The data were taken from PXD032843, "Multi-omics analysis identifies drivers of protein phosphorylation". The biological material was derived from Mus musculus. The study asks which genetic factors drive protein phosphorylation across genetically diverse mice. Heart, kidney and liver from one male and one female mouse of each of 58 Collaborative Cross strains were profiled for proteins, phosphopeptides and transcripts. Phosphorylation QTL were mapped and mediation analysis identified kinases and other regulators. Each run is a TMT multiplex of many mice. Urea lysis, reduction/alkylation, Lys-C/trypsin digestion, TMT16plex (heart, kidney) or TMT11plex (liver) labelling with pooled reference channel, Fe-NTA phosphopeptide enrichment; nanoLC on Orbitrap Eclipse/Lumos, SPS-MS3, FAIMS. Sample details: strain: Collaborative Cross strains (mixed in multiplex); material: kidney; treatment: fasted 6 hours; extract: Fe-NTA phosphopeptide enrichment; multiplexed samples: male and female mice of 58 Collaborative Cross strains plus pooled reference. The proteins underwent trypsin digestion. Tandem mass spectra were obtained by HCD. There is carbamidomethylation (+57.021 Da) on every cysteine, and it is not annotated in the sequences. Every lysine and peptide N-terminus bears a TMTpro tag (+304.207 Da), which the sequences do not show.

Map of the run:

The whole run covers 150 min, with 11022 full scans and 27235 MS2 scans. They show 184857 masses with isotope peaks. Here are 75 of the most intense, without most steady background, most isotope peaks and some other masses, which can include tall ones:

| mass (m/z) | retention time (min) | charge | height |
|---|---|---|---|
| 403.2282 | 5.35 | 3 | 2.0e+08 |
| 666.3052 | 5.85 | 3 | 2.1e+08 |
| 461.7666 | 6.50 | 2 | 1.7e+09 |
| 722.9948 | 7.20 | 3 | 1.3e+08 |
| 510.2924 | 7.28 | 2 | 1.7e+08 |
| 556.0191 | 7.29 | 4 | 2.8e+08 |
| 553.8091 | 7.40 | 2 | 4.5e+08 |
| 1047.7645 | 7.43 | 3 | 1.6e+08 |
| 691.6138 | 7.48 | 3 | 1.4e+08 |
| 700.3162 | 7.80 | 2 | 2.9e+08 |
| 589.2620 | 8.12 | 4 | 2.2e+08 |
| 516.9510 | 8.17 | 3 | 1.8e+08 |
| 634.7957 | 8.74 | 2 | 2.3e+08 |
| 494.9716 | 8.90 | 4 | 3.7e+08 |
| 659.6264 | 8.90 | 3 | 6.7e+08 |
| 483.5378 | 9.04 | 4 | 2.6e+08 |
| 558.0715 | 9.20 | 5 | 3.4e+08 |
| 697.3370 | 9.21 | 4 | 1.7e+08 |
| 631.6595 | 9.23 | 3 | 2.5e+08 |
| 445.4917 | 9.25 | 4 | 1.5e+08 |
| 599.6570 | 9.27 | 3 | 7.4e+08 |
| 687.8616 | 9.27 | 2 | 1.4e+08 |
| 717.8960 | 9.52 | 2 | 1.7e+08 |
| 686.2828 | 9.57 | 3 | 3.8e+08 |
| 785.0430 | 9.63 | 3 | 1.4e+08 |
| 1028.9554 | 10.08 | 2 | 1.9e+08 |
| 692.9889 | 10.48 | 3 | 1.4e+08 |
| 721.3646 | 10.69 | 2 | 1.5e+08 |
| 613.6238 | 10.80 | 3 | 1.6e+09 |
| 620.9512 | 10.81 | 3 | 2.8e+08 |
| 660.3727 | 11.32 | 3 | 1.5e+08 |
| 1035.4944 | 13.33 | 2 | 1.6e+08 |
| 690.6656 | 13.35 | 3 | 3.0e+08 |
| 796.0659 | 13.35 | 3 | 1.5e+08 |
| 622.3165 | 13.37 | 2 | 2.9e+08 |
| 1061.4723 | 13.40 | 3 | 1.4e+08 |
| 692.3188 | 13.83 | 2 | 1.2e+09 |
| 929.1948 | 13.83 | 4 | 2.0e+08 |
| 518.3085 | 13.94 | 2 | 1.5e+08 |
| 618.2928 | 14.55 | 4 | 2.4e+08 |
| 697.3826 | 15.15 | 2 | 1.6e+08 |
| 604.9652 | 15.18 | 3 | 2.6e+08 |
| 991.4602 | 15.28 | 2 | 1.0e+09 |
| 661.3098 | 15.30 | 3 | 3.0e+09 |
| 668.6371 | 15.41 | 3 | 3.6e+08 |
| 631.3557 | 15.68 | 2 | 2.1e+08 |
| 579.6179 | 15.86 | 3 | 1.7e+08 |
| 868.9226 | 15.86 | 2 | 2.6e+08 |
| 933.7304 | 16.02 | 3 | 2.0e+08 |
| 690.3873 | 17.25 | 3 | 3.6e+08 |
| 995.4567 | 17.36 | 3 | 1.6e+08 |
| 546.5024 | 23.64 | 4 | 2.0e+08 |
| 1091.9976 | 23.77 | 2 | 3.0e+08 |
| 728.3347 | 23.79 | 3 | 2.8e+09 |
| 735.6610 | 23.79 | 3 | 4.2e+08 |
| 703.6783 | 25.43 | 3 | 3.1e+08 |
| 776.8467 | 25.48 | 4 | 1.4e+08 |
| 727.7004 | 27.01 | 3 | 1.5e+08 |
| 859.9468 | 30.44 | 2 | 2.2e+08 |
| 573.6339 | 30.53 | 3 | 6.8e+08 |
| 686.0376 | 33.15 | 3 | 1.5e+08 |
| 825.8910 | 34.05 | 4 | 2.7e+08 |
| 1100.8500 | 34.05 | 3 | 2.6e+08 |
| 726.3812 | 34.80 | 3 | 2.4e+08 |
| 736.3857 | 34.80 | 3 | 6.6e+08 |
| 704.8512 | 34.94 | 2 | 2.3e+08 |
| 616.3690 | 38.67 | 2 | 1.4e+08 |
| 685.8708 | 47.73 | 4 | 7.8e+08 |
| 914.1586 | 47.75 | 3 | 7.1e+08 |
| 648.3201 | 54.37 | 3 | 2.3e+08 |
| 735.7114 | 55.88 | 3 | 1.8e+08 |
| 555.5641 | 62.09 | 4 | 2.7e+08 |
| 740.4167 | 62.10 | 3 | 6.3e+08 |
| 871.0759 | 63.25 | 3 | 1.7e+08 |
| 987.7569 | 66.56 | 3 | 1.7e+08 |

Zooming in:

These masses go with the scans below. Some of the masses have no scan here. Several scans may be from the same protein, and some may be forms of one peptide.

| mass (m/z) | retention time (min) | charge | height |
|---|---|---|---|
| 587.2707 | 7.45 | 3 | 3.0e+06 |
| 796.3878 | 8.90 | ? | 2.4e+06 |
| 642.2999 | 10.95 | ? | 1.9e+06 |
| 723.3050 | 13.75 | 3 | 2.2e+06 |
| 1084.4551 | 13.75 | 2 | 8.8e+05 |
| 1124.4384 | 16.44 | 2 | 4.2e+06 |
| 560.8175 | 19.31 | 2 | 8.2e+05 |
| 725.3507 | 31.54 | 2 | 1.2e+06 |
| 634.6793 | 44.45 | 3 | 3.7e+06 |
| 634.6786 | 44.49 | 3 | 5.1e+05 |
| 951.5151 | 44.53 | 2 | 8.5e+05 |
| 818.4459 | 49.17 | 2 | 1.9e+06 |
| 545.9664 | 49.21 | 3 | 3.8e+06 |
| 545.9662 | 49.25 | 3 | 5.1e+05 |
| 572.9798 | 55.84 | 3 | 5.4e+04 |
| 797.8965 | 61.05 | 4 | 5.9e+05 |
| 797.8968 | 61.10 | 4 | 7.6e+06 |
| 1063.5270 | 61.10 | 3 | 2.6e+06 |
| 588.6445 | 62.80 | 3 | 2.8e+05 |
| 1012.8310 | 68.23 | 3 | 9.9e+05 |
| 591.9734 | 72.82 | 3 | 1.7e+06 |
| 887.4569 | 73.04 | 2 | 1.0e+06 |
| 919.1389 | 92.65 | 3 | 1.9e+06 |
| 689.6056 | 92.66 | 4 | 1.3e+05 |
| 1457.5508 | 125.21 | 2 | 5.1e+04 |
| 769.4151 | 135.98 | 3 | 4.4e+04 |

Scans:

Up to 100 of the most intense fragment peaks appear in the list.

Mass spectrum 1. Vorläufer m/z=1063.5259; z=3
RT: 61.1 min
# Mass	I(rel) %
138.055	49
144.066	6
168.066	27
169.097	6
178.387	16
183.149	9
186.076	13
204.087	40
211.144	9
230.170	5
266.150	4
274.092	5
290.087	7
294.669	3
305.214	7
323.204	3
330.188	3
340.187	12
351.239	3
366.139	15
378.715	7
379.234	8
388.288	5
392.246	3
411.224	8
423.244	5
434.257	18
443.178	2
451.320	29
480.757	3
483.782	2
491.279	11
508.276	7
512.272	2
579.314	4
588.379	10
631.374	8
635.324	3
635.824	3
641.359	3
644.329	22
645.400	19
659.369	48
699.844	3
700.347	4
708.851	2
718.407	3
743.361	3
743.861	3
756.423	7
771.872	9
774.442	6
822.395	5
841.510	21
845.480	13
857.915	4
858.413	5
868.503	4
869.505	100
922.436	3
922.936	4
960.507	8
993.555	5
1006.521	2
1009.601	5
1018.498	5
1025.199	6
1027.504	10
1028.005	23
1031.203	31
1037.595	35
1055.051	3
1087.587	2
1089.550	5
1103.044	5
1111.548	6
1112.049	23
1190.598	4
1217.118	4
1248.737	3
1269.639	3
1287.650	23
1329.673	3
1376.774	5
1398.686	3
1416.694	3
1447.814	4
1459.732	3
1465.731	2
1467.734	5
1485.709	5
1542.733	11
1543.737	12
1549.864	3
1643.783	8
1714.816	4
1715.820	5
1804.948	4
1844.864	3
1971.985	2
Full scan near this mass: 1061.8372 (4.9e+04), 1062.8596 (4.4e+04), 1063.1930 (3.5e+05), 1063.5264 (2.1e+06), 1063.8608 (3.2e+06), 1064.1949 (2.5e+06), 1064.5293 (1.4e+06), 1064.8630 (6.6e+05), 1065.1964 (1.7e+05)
Fragment ions:
y(1)+ 451.320
y(2)+ 588.379
y(3)+ 645.400
y(3)++ 323.204
y(4)+ 774.442
y(5)+ 845.480
y(5)++ 423.244
y(6)+ 960.507
y(6)++ 480.757
y(7)+ 1089.550
y(8)+ 1190.598
y(9)+ 1287.650
y(9)++ 644.329
y(10)+ 1416.694
y(10)++ 708.851
b(1)+ 434.257
b(2)+ 491.279
b(4)+ 659.369
b(5)+ 756.423
b(6)+ 869.505
b(8)+ 1037.595
b(11)+ 1376.774
b(12)+ 1447.814
y(9)-H2O+ 1269.639
y(9)-H2O++ 635.324
y(10)-H2O+ 1398.686
y(10)-H2O++ 699.844
y(11)-H3PO4+ 1485.709
y(11)-H3PO4++ 743.361
y(12)-H3PO4+ 1542.733
y(12)-H3PO4++ 771.872
y(13)-H3PO4+ 1643.783
y(13)-H3PO4++ 822.395
y(14)-H3PO4+ 1714.816
y(14)-H3PO4++ 857.915
y(15)-H3PO4++ 922.436
y(17)-H3PO4++ 1027.504
y(19)-H3PO4++ 1111.548
b(4)-H2O+ 641.359
a(4)+ 631.374
a(6)+ 841.510
a(8)+ 1009.601
int PA 169.097
int PI-CO 183.149
int PI 211.144
int PAP 266.150
int PLE 340.187
int PAPI 379.234
int APLE 411.224
int PTED 443.178
int PAPLE 508.276
int PLEAT 512.272
int PAPLEA 579.314
whole tag 305.214
y(9)-H2O++ M+1 635.824
y(10)-H2O++ M+1 700.347
y(11)-H3PO4++ M+1 743.861
y(14)-H3PO4++ M+1 858.413
y(15)-H3PO4++ M+1 922.936
y(17)-H3PO4++ M+1 1028.005
y(12)-H3PO4+ M+1 1543.737
y(14)-H3PO4+ M+1 1715.820
Best match: EGPAPIPAPLEATGS[+79.9663]EPTEDAEGHK
Chance of being right: 99%
Competing matches: -
From: Na(+)/H(+) exchange regulatory cofactor NHE-RF3 (Pdzk1, Q9JIL4)

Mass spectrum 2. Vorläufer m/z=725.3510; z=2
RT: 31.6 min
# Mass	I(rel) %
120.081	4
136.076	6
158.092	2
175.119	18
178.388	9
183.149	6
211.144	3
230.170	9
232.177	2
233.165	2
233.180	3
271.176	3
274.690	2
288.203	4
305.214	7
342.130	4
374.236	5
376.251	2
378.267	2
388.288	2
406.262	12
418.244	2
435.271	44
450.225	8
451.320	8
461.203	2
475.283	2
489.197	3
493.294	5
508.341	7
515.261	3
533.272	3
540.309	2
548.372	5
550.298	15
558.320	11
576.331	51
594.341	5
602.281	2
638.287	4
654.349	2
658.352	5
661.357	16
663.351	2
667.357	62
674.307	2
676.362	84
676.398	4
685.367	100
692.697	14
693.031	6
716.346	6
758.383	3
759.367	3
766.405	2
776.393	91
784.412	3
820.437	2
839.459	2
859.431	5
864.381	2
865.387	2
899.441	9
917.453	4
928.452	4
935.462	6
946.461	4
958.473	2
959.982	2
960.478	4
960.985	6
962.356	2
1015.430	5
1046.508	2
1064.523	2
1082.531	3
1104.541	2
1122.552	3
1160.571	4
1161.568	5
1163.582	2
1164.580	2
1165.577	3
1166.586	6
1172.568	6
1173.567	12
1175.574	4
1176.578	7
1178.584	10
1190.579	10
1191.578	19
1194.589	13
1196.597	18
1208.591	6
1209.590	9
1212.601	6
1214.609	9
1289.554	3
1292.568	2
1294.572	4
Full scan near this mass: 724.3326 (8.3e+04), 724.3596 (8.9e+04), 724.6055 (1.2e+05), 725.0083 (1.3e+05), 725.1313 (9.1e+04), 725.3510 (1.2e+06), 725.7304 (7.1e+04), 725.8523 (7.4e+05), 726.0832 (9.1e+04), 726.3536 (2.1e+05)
Fragment ions:
y(1)+ 175.119
y(2)+ 288.203
y(3)+ 435.271
y(4)+ 550.298
y(6)+ 776.393
b(1)+ 406.262
b(2)+ 493.294
b(3)+ 674.307
b(6)+ 1015.430
y(1)-NH3+ 158.092
y(2)-NH3+ 271.176
y(3)-NH3+ 418.244
y(4)-NH3+ 533.272
y(6)-H2O+ 758.383
y(6)-NH3+ 759.367
y(7)-H3PO4+ 859.431
y(8)-H3PO4+ 946.461
b(2)-H2O+ 475.283
b(3)-H3PO4+ 576.331
b(6)-H3PO4+ 917.453
b(7)-H3PO4+ 1064.523
a(1)+ 378.267
precursor-H3PO4++ 676.362
precursor-H2O++ 716.346
int PED 342.130
int PEDF 489.197
int PEDFI 602.281
F immonium 120.081
whole tag 305.214
Best match: TST[+79.9663]PEDFIR
Chance of being right: 98%
Competing matches: -
From: Talin-1 (Tln1, P26039)

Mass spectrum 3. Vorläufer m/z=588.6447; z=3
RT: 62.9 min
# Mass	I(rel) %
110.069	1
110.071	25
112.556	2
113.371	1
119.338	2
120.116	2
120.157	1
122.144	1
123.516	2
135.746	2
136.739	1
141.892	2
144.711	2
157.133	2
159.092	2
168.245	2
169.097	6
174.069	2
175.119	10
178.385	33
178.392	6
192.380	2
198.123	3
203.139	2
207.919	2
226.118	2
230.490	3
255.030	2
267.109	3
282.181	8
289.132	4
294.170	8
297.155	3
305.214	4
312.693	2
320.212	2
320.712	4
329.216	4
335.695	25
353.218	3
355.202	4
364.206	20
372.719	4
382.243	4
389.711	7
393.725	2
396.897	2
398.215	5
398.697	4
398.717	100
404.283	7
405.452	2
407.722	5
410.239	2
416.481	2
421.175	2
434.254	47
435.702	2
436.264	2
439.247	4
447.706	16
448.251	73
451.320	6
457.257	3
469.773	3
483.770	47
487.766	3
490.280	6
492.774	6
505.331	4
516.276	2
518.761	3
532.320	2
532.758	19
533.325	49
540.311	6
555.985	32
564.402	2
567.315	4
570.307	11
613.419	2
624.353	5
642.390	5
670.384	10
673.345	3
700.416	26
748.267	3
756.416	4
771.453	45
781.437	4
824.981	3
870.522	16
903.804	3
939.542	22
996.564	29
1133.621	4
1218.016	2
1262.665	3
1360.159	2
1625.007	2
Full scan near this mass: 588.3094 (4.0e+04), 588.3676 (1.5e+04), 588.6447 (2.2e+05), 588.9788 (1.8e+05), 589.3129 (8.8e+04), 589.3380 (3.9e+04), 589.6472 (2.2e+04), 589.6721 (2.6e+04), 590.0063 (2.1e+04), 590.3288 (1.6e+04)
Fragment ions:
y(1)+ 175.119
y(4)+ 490.280
y(5)++ 294.170
y(6)+ 700.416
y(7)+ 771.453
y(8)+ 870.522
b(1)+ 404.283
b(2)+ 533.325
b(3)+ 670.384
b(3)++ 335.695
b(4)++ 364.206
b(5)++ 447.706
b(7)++ 532.758
b(10)++ 673.345
y(2)-NH3+ 289.132
y(5)-NH3+ 570.307
y(9)-H3PO4+ 939.542
y(10)-H3PO4+ 996.564
y(11)-H3PO4+ 1133.621
y(11)-H3PO4++ 567.315
y(12)-H3PO4+ 1262.665
b(4)-H2O++ 355.202
b(5)-H3PO4++ 398.717
b(6)-H3PO4++ 448.251
b(7)-H3PO4++ 483.770
b(8)-H3PO4++ 540.311
b(10)-H3PO4++ 624.353
a(2)+ 505.331
a(3)+ 642.390
precursor-H3PO4+++ 555.985
int PA 169.097
int EH 267.109
int ALP 282.181
int ALPA 353.218
H immonium 110.071
whole tag 305.214
Best match: VEHGS[+79.9663]VALPAIMR
Chance of being right: 99%
Competing matches: -
From: Talin-1 (Tln1, P26039)

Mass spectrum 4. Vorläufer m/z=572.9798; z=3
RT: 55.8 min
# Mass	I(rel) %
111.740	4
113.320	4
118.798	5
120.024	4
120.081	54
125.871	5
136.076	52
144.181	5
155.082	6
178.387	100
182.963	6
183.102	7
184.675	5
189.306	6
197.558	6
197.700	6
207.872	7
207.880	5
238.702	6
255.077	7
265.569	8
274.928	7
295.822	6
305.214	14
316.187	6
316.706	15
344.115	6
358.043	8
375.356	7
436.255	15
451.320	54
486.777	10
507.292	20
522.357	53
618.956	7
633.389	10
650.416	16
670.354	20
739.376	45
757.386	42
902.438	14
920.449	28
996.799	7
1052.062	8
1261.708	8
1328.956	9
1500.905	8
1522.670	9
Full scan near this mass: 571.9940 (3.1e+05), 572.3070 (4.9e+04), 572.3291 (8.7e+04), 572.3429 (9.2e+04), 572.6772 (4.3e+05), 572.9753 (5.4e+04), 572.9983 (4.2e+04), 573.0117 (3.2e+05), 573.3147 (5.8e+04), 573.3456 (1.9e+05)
Fragment ions:
y(1)+ 451.320
y(2)+ 522.357
y(3)+ 650.416
b(1)+ 436.255
b(2)+ 507.292
b(3)+ 670.354
b(4)+ 757.386
b(5)+ 920.449
y(3)-NH3+ 633.389
b(4)-H2O+ 739.376
b(5)-H2O+ 902.438
F immonium 120.081
Y immonium 136.076
whole tag 305.214
Best match: MAYSYFQAK
Chance of being right: 99%
Competing matches: -
From: Na(+)/H(+) exchange regulatory cofactor NHE-RF3 (Pdzk1, Q9JIL4)

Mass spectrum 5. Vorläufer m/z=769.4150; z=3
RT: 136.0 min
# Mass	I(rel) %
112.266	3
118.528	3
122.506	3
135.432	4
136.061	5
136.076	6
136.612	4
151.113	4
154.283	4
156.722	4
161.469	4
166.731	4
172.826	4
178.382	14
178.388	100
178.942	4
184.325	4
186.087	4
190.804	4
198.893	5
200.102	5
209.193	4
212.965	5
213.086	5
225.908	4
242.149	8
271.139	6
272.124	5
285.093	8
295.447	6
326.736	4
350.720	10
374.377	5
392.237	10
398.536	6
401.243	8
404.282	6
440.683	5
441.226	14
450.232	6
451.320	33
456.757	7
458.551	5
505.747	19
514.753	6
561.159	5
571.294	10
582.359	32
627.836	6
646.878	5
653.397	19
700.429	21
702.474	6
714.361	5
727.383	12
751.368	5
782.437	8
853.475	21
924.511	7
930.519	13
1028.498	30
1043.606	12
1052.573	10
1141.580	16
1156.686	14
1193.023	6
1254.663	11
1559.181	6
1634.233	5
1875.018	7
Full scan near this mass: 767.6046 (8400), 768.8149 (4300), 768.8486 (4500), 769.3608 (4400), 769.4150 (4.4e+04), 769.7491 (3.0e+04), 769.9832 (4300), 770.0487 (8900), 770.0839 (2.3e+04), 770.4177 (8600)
Fragment ions:
y(1)+ 451.320
y(2)+ 582.359
y(3)+ 653.397
y(4)+ 782.437
y(5)+ 853.475
y(6)+ 924.511
y(7)+ 1052.573
b(1)+ 404.282
b(7)+ 1028.498
b(8)+ 1141.580
b(9)+ 1254.663
b(5)-H3PO4+ 700.429
b(7)-H3PO4+ 930.519
b(8)-H3PO4+ 1043.606
b(9)-H3PO4+ 1156.686
int QAA 271.139
int AAE 272.124
Best match: VAGS[+79.9663]VTELIQAAEAMK
Chance of being right: 95%
Competing matches: -
From: Talin-1 (Tln1, P26039)

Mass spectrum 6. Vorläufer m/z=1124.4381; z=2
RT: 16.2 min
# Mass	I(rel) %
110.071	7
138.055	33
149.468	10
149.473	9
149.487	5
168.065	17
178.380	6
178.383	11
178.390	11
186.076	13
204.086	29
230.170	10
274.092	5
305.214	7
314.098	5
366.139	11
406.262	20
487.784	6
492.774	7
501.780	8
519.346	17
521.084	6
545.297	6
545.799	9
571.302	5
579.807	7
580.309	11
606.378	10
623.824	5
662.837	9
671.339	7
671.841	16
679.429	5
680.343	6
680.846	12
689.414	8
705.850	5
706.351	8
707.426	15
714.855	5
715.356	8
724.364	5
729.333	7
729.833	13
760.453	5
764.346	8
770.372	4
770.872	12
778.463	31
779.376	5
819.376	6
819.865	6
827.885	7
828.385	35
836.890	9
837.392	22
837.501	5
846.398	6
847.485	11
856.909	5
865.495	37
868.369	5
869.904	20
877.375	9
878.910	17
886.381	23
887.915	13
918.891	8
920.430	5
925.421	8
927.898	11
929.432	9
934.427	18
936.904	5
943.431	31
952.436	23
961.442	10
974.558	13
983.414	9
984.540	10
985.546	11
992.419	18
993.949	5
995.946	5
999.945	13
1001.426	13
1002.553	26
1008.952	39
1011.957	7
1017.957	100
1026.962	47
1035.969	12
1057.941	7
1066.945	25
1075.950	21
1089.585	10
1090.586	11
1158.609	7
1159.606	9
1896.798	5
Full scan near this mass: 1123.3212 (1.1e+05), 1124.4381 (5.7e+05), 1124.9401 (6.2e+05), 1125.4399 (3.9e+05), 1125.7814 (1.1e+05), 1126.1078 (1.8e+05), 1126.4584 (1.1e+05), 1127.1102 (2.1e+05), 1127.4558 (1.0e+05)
Fragment ions:
b(1)+ 406.262
b(2)+ 519.346
b(3)+ 606.378
b(4)+ 707.426
b(5)+ 778.463
b(6)+ 865.495
b(7)+ 1002.553
b(8)+ 1089.585
b(8)++ 545.297
b(11)++ 729.333
b(4)-H2O+ 689.414
b(5)-H2O+ 760.453
b(6)-H2O+ 847.485
b(7)-H2O+ 984.540
b(9)-H3PO4+ 1158.609
b(9)-H3PO4++ 579.807
b(11)-H3PO4++ 680.343
a(4)+ 679.429
a(6)+ 837.501
a(7)+ 974.558
H immonium 110.071
whole tag 305.214
b(7)-H2O+ M+1 985.546
b(8)+ M+1 1090.586
b(9)-H3PO4+ M+1 1159.606
Best match: TLSTASHSS[+79.9663]SNS[+79.9663]EDTEM
Chance of being right: 65%
Competing matches: TLSTASHSS[+79.9663]SNSEDT[+79.9663]EM (15%); TLSTASHSSS[+79.9663]NS[+79.9663]EDTEM (10%)
The doubt is over which residue is modified.
From: Na(+)/H(+) exchange regulatory cofactor NHE-RF3 (Pdzk1, Q9JIL4)

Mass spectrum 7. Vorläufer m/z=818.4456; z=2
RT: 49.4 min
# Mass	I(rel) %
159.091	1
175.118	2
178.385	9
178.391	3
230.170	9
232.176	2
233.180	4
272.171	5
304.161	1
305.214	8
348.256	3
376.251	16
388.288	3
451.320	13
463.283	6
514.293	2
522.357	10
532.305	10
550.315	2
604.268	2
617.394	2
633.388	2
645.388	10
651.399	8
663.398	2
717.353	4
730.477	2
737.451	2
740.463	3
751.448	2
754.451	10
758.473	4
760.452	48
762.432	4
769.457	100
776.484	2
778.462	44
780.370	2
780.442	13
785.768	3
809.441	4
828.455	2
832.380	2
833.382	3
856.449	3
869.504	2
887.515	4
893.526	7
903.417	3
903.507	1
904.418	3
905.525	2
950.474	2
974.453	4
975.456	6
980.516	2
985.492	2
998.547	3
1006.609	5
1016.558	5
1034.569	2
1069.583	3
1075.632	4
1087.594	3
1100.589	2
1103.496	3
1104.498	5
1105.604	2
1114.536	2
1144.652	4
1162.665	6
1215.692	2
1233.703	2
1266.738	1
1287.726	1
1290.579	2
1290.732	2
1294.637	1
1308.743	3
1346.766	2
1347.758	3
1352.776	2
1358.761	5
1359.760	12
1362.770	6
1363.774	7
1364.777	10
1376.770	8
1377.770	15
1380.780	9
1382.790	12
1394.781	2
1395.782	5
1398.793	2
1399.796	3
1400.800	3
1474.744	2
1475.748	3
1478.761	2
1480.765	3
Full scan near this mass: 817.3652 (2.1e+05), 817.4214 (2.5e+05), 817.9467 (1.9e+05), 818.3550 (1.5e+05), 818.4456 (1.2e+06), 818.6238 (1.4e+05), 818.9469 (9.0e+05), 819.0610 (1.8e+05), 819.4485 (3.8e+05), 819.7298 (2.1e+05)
Fragment ions:
y(1)+ 451.320
y(2)+ 522.357
y(3)+ 651.399
y(4)+ 780.442
y(5)+ 893.526
y(6)+ 1006.609
b(1)+ 376.251
b(2)+ 463.283
b(5)+ 856.449
b(6)+ 985.492
b(7)+ 1114.536
y(3)-H2O+ 633.388
y(4)-H2O+ 762.432
y(7)-H3PO4+ 1075.632
y(8)-H3PO4+ 1162.665
b(3)-H3PO4+ 532.305
b(4)-H3PO4+ 645.388
b(5)-H3PO4+ 758.473
b(6)-H3PO4+ 887.515
b(7)-H3PO4+ 1016.558
b(8)-H3PO4+ 1087.594
a(1)+ 348.256
a(5)+ 828.455
precursor-H3PO4++ 769.457
precursor-H2O++ 809.441
whole tag 305.214
Best match: ASS[+79.9663]LIEEAK
Chance of being right: 99%
Competing matches: -
From: Talin-1 (Tln1, P26039)

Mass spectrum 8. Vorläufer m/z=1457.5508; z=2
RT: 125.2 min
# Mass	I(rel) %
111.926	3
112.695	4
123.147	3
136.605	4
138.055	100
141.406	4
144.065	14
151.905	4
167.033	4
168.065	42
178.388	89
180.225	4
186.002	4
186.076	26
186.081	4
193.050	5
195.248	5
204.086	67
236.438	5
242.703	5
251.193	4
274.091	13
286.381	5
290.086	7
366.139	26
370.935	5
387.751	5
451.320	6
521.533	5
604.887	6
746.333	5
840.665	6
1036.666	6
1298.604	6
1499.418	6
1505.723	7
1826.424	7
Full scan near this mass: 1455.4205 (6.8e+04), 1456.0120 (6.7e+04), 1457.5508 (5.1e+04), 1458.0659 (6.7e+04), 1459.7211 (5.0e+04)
Fragment ions: nothing assigned
Best match: none found

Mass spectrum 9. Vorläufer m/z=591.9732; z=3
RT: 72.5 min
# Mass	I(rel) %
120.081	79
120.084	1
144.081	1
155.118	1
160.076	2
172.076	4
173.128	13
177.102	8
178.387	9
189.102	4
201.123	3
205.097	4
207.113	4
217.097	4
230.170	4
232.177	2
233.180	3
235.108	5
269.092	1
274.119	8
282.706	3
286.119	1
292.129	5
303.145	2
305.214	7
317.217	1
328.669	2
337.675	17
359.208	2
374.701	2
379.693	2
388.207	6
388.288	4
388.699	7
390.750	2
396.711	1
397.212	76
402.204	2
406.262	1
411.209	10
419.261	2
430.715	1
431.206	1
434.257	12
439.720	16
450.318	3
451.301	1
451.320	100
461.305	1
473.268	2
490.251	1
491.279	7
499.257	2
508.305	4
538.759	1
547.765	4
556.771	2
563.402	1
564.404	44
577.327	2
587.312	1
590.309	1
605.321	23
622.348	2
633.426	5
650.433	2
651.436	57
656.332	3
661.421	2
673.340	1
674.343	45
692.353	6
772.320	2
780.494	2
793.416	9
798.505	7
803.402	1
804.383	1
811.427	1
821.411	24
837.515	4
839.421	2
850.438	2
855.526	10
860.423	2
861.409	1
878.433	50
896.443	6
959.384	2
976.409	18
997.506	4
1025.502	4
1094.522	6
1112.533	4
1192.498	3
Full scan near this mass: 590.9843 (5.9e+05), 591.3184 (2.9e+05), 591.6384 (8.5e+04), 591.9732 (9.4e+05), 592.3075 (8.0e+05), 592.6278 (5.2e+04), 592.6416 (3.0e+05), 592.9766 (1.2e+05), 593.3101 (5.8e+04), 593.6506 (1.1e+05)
Fragment ions:
y(1)+ 451.320
y(2)+ 564.404
y(2)++ 282.706
y(3)+ 651.436
y(4)+ 798.505
y(5)+ 855.526
b(1)+ 434.257
b(2)+ 491.279
b(3)+ 605.321
b(4)+ 772.320
b(6)+ 976.409
y(3)-H2O+ 633.426
y(3)-H2O++ 317.217
y(4)-H2O+ 780.494
y(4)-H2O++ 390.750
y(5)-H2O+ 837.515
y(5)-H2O++ 419.261
b(2)-H2O+ 473.268
b(3)-H2O+ 587.312
b(4)-H3PO4+ 674.343
b(5)-H3PO4+ 821.411
b(6)-H3PO4+ 878.433
b(6)-NH3+ 959.384
b(7)-H3PO4+ 1025.502
b(8)-H3PO4+ 1112.533
b(8)-H2O+ 1192.498
a(1)+ 406.262
a(3)+ 577.327
int GN 172.076
int SL-CO 173.128
int FG-CO 177.102
int SL 201.123
int FG 205.097
int FS-CO 207.113
int FS-H2O 217.097
int FS 235.108
int GFS-H2O 274.119
int GFS 292.129
F immonium 120.081
whole tag 305.214
Best match: EGNS[+79.9663]FGFSLK
Chance of being right: 99%
Competing matches: -
From: Na(+)/H(+) exchange regulatory cofactor NHE-RF3 (Pdzk1, Q9JIL4)

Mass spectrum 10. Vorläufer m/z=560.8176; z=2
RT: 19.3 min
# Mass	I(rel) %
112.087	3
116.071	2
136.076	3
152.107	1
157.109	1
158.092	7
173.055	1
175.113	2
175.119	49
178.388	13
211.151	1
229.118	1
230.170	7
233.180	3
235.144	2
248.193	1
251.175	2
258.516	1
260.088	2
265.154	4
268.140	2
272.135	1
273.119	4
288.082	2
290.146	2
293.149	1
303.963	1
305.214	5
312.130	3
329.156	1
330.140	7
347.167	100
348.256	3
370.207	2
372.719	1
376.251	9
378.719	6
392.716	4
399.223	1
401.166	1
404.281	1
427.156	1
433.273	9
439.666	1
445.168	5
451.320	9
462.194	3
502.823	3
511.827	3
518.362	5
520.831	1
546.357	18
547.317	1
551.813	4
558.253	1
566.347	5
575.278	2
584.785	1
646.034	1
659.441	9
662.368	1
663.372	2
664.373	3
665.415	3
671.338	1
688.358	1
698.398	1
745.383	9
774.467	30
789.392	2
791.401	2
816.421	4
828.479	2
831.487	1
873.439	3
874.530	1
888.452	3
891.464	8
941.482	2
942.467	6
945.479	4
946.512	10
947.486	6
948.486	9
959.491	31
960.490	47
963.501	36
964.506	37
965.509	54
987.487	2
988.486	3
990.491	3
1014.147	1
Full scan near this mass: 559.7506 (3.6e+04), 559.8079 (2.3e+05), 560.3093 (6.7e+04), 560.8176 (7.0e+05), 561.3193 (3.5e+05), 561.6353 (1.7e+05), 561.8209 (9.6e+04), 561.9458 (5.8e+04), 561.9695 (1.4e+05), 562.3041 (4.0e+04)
Fragment ions:
y(1)+ 175.119
y(2)+ 290.146
y(3)+ 347.167
y(4)+ 462.194
y(5)+ 575.278
y(6)+ 688.358
y(7)+ 745.383
b(1)+ 376.251
b(2)+ 433.273
b(3)+ 546.357
b(4)+ 659.441
b(5)+ 774.467
b(6)+ 831.487
b(7)+ 946.512
y(1)-H2O+ 157.109
y(1)-NH3+ 158.092
y(2)-H2O+ 272.135
y(2)-NH3+ 273.119
y(3)-H2O+ 329.156
y(3)-NH3+ 330.140
y(4)-NH3+ 445.168
y(5)-NH3+ 558.253
y(6)-NH3+ 671.338
a(1)+ 348.256
a(3)+ 518.362
precursor-H2O++ 551.813
int DG 173.055
int LD 229.118
int DGD 288.082
int GLLD 399.223
int LDGD 401.166
R-NH3 immonium 112.087
whole tag 305.214
Best match: AGLLDGDR
Chance of being right: 99%
Competing matches: -
From: Na(+)/H(+) exchange regulatory cofactor NHE-RF3 (Pdzk1, Q9JIL4)

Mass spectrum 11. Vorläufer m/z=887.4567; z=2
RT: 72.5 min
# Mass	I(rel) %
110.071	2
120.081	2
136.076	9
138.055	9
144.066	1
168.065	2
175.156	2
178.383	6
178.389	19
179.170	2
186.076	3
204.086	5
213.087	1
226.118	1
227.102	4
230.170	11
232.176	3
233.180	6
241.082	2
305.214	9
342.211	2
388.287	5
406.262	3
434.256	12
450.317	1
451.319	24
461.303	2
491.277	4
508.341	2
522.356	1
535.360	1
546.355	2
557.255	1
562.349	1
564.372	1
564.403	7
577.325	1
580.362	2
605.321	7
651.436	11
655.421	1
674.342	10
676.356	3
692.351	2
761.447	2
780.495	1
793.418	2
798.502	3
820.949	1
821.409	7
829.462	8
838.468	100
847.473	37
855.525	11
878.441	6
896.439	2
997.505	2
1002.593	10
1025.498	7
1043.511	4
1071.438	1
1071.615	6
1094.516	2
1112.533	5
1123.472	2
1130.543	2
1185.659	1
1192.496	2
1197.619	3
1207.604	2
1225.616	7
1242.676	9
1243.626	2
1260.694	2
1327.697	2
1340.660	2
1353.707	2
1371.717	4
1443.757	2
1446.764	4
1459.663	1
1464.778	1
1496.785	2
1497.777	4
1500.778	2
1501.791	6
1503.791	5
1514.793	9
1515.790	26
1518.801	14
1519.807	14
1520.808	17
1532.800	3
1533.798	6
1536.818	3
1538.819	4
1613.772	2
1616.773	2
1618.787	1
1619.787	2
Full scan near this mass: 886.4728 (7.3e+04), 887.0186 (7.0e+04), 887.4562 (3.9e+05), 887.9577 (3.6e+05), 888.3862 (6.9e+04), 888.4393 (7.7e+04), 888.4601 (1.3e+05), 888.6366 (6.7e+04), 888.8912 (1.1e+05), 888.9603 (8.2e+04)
Same neutral mass as scan 9, at another charge and at about the same time. Shared peaks include scan 9's b(1)+, b(2)+, b(3)+, y(1)+, y(2)+, y(3)+, y(4)+ and y(5)+.
Fragment ions:
y(1)+ 451.319
y(2)+ 564.403
y(3)+ 651.436
y(4)+ 798.502
y(5)+ 855.525
y(6)+ 1002.593
y(9)+ 1340.660
b(1)+ 434.256
b(2)+ 491.277
b(3)+ 605.321
b(7)+ 1123.472
y(4)-H2O+ 780.495
y(7)-H3PO4+ 1071.615
y(8)-H3PO4+ 1185.659
y(9)-H3PO4+ 1242.676
b(4)-H3PO4+ 674.342
b(5)-H3PO4+ 821.409
b(7)-H3PO4+ 1025.498
b(8)-H3PO4+ 1112.533
b(8)-H2O+ 1192.496
b(9)-H3PO4+ 1225.616
a(1)+ 406.262
a(3)+ 577.325
precursor-H3PO4++ 838.468
F immonium 120.081
whole tag 305.214
Best match: EGNS[+79.9663]FGFSLK
Chance of being right: 99%
Competing matches: -
From: Na(+)/H(+) exchange regulatory cofactor NHE-RF3 (Pdzk1, Q9JIL4)

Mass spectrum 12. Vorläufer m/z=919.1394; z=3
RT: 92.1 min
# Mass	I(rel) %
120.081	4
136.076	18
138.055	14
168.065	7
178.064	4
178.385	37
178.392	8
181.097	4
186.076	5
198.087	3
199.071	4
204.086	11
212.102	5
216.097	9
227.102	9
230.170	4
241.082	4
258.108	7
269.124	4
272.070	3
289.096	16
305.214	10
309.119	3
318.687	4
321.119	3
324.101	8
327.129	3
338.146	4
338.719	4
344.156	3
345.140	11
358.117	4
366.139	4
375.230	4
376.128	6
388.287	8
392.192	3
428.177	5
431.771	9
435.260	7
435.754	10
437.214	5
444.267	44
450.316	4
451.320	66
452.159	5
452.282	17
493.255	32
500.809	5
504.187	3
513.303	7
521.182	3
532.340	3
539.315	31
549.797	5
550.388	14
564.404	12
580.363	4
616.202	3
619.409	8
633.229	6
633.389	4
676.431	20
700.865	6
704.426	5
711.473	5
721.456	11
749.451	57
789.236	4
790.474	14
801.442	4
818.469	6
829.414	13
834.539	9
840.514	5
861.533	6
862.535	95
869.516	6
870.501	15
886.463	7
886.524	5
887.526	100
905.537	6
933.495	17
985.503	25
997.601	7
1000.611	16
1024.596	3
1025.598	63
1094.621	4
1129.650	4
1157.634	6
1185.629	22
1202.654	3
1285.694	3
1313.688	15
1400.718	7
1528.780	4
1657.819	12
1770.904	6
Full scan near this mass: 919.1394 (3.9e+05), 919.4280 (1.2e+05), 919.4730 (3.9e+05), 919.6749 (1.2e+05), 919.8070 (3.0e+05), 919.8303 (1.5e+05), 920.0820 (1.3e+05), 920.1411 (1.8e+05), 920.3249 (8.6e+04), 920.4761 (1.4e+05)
Fragment ions:
y(1)+ 451.320
y(2)+ 550.388
y(6)+ 985.503
y(6)++ 493.255
y(7)++ 549.797
b(1)+ 452.282
b(2)+ 539.315
b(4)+ 749.451
b(5)+ 862.535
b(6)+ 1025.598
b(7)+ 1185.629
b(8)+ 1313.688
b(9)+ 1400.718
b(10)+ 1528.780
b(11)+ 1657.819
b(12)+ 1770.904
y(3)-H3PO4+ 619.409
y(4)-H3PO4+ 676.431
y(4)-H3PO4++ 338.719
y(5)-H3PO4+ 790.474
y(6)-H3PO4+ 887.526
y(6)-H3PO4++ 444.267
y(7)-H3PO4+ 1000.611
y(7)-H3PO4++ 500.809
y(8)-H3PO4+ 1129.650
a(4)+ 721.456
a(5)+ 834.539
a(6)+ 997.601
a(7)+ 1157.634
a(8)+ 1285.694
int QS-H2O 198.087
int PN 212.102
int QS 216.097
int QE 258.108
int PNG 269.124
int CQ 289.096
int YC 324.101
int SQE-H2O 327.129
int QSQ 344.156
int SQE 345.140
int CQS-H2O 358.117
int CQS 376.128
int YCQ 452.159
int CQSQ 504.187
F immonium 120.081
Y immonium 136.076
whole tag 305.214
Best match: FSPLLYCQSQELPNGS[+79.9663]VK
Chance of being right: 99%
Competing matches: -
From: Na(+)/H(+) exchange regulatory cofactor NHE-RF3 (Pdzk1, Q9JIL4)

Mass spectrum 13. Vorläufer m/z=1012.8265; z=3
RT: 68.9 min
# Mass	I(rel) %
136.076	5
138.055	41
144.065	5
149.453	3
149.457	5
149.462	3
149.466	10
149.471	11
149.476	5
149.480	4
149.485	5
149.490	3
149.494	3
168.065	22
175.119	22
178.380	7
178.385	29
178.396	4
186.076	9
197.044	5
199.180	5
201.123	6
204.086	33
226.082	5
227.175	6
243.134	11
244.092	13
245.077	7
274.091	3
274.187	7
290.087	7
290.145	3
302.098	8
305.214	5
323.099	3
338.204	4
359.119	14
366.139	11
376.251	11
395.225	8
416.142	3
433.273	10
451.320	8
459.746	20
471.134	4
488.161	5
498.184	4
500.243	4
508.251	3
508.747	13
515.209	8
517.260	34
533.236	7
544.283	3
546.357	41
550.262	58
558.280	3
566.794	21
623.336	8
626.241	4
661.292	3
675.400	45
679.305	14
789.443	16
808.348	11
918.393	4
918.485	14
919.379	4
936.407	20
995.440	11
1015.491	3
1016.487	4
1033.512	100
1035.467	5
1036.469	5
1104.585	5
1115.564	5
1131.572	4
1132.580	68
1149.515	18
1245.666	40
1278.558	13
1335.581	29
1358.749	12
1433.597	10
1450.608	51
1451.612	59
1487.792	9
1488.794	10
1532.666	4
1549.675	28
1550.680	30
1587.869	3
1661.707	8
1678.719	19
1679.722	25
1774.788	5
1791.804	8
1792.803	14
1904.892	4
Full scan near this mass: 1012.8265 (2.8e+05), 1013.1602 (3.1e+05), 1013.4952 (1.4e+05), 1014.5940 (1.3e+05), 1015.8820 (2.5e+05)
Fragment ions:
y(1)+ 175.119
y(2)+ 290.145
y(4)+ 550.262
y(5)+ 679.305
y(6)+ 808.348
y(7)+ 936.407
y(8)+ 1035.467
y(9)+ 1149.515
y(10)+ 1278.558
y(11)+ 1335.581
y(12)+ 1450.608
y(13)+ 1549.675
y(14)+ 1678.719
y(15)+ 1791.804
y(16)+ 1904.892
b(1)+ 376.251
b(2)+ 433.273
b(3)+ 546.357
b(4)+ 675.400
b(5)+ 789.443
b(6)+ 918.485
b(7)+ 1033.512
b(8)+ 1132.580
b(9)+ 1245.666
b(10)+ 1358.749
b(11)+ 1487.792
y(4)-NH3+ 533.236
y(5)-H2O+ 661.292
y(7)-H2O+ 918.393
y(7)-NH3+ 919.379
y(14)-NH3+ 1661.707
y(15)-NH3+ 1774.788
b(7)-NH3+ 1016.487
b(8)-NH3+ 1115.564
a(8)+ 1104.585
int II-CO 199.180
int EN-H2O 226.082
int II 227.175
int LE 243.134
int EN 244.092
int ED 245.077
int N[+0.9840]GE 302.098
int NED 359.119
int N[+0.9840]GEN 416.142
int ENED 488.161
Y immonium 136.076
whole tag 305.214
y(8)+ M+1 1036.469
y(12)+ M+1 1451.612
b(11)+ M+1 1488.794
y(13)+ M+1 1550.680
y(14)+ M+1 1679.722
y(15)+ M+1 1792.803
Best match: AGLENEDVIIEVN[+0.9840]GENVQEEPYDR
Chance of being right: 99%
Competing matches: -
From: Na(+)/H(+) exchange regulatory cofactor NHE-RF3 (Pdzk1, Q9JIL4)

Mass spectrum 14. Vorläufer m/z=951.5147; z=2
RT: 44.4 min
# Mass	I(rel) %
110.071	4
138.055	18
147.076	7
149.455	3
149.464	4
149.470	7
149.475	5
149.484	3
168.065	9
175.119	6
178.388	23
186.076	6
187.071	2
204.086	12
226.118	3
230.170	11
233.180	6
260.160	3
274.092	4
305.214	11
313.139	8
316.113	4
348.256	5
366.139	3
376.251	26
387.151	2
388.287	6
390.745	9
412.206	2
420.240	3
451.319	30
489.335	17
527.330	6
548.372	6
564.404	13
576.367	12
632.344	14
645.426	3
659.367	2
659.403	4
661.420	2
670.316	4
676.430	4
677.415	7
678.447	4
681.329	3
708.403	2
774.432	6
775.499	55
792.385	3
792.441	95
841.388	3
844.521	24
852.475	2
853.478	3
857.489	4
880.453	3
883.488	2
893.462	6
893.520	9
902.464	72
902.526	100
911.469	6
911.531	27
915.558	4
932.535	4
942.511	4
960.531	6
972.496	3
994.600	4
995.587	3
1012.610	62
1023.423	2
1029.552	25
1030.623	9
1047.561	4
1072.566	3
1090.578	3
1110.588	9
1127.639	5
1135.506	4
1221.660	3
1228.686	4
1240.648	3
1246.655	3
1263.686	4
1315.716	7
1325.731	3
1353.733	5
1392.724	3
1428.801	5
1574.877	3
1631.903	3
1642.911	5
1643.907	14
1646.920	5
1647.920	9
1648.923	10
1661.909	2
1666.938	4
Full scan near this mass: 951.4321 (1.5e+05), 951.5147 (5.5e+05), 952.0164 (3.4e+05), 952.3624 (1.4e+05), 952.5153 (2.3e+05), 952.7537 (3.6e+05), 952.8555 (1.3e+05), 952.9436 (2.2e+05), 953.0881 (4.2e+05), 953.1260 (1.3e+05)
Fragment ions:
y(1)+ 451.319
y(2)+ 564.404
y(3)+ 678.447
y(4)+ 775.499
y(7)+ 1110.588
b(1)+ 376.251
b(2)+ 489.335
b(3)+ 576.367
b(4)+ 677.415
b(5)+ 792.441
b(7)+ 960.531
y(3)-NH3+ 661.420
y(5)-H3PO4+ 844.521
y(6)-H3PO4+ 915.558
y(7)-H3PO4+ 1012.610
y(8)-H3PO4+ 1127.639
y(9)-H3PO4+ 1228.686
y(10)-H3PO4+ 1315.716
y(11)-H3PO4+ 1428.801
b(4)-H2O+ 659.403
b(5)-H2O+ 774.432
b(8)-H3PO4+ 1029.552
b(10)-H3PO4+ 1240.648
b(11)-H3PO4+ 1353.733
a(1)+ 348.256
a(3)+ 548.372
a(7)+ 932.535
precursor-H3PO4++ 902.526
whole tag 305.214
Best match: ALSTDPAS[+79.9663]PNLK
Chance of being right: 99%
Competing matches: -
From: Talin-1 (Tln1, P26039)

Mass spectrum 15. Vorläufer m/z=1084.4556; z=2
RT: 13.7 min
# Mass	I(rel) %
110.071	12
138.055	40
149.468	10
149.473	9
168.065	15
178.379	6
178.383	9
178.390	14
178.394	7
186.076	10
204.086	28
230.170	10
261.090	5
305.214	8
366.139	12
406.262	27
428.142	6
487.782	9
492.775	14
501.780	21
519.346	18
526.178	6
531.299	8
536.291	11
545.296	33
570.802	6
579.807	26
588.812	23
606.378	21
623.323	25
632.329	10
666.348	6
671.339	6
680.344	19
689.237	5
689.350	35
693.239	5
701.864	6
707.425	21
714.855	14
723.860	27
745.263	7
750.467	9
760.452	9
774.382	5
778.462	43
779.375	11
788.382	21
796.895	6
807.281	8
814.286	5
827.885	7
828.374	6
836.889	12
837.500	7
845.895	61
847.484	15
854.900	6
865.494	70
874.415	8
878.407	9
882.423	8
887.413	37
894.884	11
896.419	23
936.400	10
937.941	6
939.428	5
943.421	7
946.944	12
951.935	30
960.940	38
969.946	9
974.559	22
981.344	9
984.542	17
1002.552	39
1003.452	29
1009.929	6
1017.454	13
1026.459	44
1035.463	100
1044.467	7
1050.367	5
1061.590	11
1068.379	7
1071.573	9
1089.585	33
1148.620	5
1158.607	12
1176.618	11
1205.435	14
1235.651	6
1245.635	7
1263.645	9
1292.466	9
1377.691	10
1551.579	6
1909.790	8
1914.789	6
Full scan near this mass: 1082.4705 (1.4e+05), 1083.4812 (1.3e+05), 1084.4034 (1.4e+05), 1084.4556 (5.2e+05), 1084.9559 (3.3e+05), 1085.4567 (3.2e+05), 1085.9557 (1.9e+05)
Fragment ions:
b(1)+ 406.262
b(2)+ 519.346
b(3)+ 606.378
b(4)+ 707.425
b(5)+ 778.462
b(6)+ 865.494
b(7)+ 1002.552
b(8)+ 1089.585
b(8)++ 545.296
b(9)+ 1176.618
b(9)++ 588.812
b(10)+ 1263.645
b(10)++ 632.329
b(11)+ 1377.691
b(11)++ 689.350
b(14)++ 894.884
b(16)++ 1009.929
y(2)-H2O+ 261.090
y(6)-H3PO4+ 693.239
y(7)-H3PO4+ 807.281
y(9)-H3PO4+ 981.344
y(10)-H3PO4+ 1068.379
y(11)-H3PO4+ 1205.435
y(12)-H3PO4+ 1292.466
y(15)-H3PO4+ 1551.579
b(5)-H2O+ 760.452
b(6)-H2O+ 847.484
b(7)-H2O+ 984.542
b(8)-H2O+ 1071.573
b(8)-H2O++ 536.291
b(9)-H2O+ 1158.607
b(9)-H2O++ 579.807
b(10)-H2O+ 1245.635
b(10)-H2O++ 623.323
b(11)-H2O++ 680.344
b(12)-H3PO4++ 723.860
b(13)-H3PO4++ 788.382
b(14)-H3PO4++ 845.895
b(15)-H3PO4++ 896.419
b(15)-H2O++ 936.400
b(16)-H3PO4++ 960.940
a(5)+ 750.467
a(6)+ 837.500
a(7)+ 974.559
a(8)+ 1061.590
a(9)+ 1148.620
a(10)+ 1235.651
precursor-H3PO4++ 1035.463
H immonium 110.071
whole tag 305.214
Best match: TLSTASHSSSNS[+79.9663]EDTEM
Chance of being right: 99%
Competing matches: -
From: Na(+)/H(+) exchange regulatory cofactor NHE-RF3 (Pdzk1, Q9JIL4)

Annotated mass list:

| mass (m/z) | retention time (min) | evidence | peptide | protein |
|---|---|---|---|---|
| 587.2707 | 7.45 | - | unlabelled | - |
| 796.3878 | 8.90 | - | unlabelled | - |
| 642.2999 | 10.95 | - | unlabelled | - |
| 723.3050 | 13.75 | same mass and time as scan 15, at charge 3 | TLSTASHSSSNS[+79.9663]EDTEM | Pdzk1 |
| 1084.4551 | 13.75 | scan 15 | TLSTASHSSSNS[+79.9663]EDTEM | Pdzk1 |
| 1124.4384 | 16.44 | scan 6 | TLSTASHSS[+79.9663]SNS[+79.9663]EDTEM (site uncertain) | Pdzk1 |
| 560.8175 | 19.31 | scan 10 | AGLLDGDR | Pdzk1 |
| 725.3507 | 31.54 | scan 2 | TST[+79.9663]PEDFIR | Tln1 |
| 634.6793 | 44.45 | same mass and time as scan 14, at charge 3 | ALSTDPAS[+79.9663]PNLK | Tln1 |
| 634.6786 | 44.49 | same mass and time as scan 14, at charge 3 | ALSTDPAS[+79.9663]PNLK | Tln1 |
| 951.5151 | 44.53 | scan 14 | ALSTDPAS[+79.9663]PNLK | Tln1 |
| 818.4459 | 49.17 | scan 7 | ASS[+79.9663]LIEEAK | Tln1 |
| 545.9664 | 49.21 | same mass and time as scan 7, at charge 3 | ASS[+79.9663]LIEEAK | Tln1 |
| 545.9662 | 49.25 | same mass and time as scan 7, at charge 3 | ASS[+79.9663]LIEEAK | Tln1 |
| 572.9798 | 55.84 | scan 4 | MAYSYFQAK | Pdzk1 |
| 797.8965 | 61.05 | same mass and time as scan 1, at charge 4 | EGPAPIPAPLEATGS[+79.9663]EPTEDAEGHK | Pdzk1 |
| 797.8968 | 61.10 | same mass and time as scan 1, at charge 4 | EGPAPIPAPLEATGS[+79.9663]EPTEDAEGHK | Pdzk1 |
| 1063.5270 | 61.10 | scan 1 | EGPAPIPAPLEATGS[+79.9663]EPTEDAEGHK | Pdzk1 |
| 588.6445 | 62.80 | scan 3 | VEHGS[+79.9663]VALPAIMR | Tln1 |
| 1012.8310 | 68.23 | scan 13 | AGLENEDVIIEVN[+0.9840]GENVQEEPYDR | Pdzk1 |
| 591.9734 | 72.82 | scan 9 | EGNS[+79.9663]FGFSLK | Pdzk1 |
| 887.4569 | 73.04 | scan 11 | EGNS[+79.9663]FGFSLK | Pdzk1 |
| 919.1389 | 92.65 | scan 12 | FSPLLYCQSQELPNGS[+79.9663]VK | Pdzk1 |
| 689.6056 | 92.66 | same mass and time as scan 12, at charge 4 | FSPLLYCQSQELPNGS[+79.9663]VK | Pdzk1 |
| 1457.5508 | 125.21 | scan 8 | unlabelled | - |
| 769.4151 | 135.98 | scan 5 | VAGS[+79.9663]VTELIQAAEAMK | Tln1 |

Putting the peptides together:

- Scans 1, 4, 6, 9, 10, 11, 12, 13 and 15: 7 peptides of Na(+)/H(+) exchange regulatory cofactor NHE-RF3 (Pdzk1, Q9JIL4). These scans cover residues 47-54, 141-150, 333-375, 415-438, 458-466 and 503-519 of its 519 residues.
- Scans 2, 3, 5, 7 and 14: 5 peptides of Talin-1 (Tln1, P26039). These scans cover residues 442-454, 1162-1170, 1321-1332, 2169-2177 and 2276-2291 of its 2541 residues.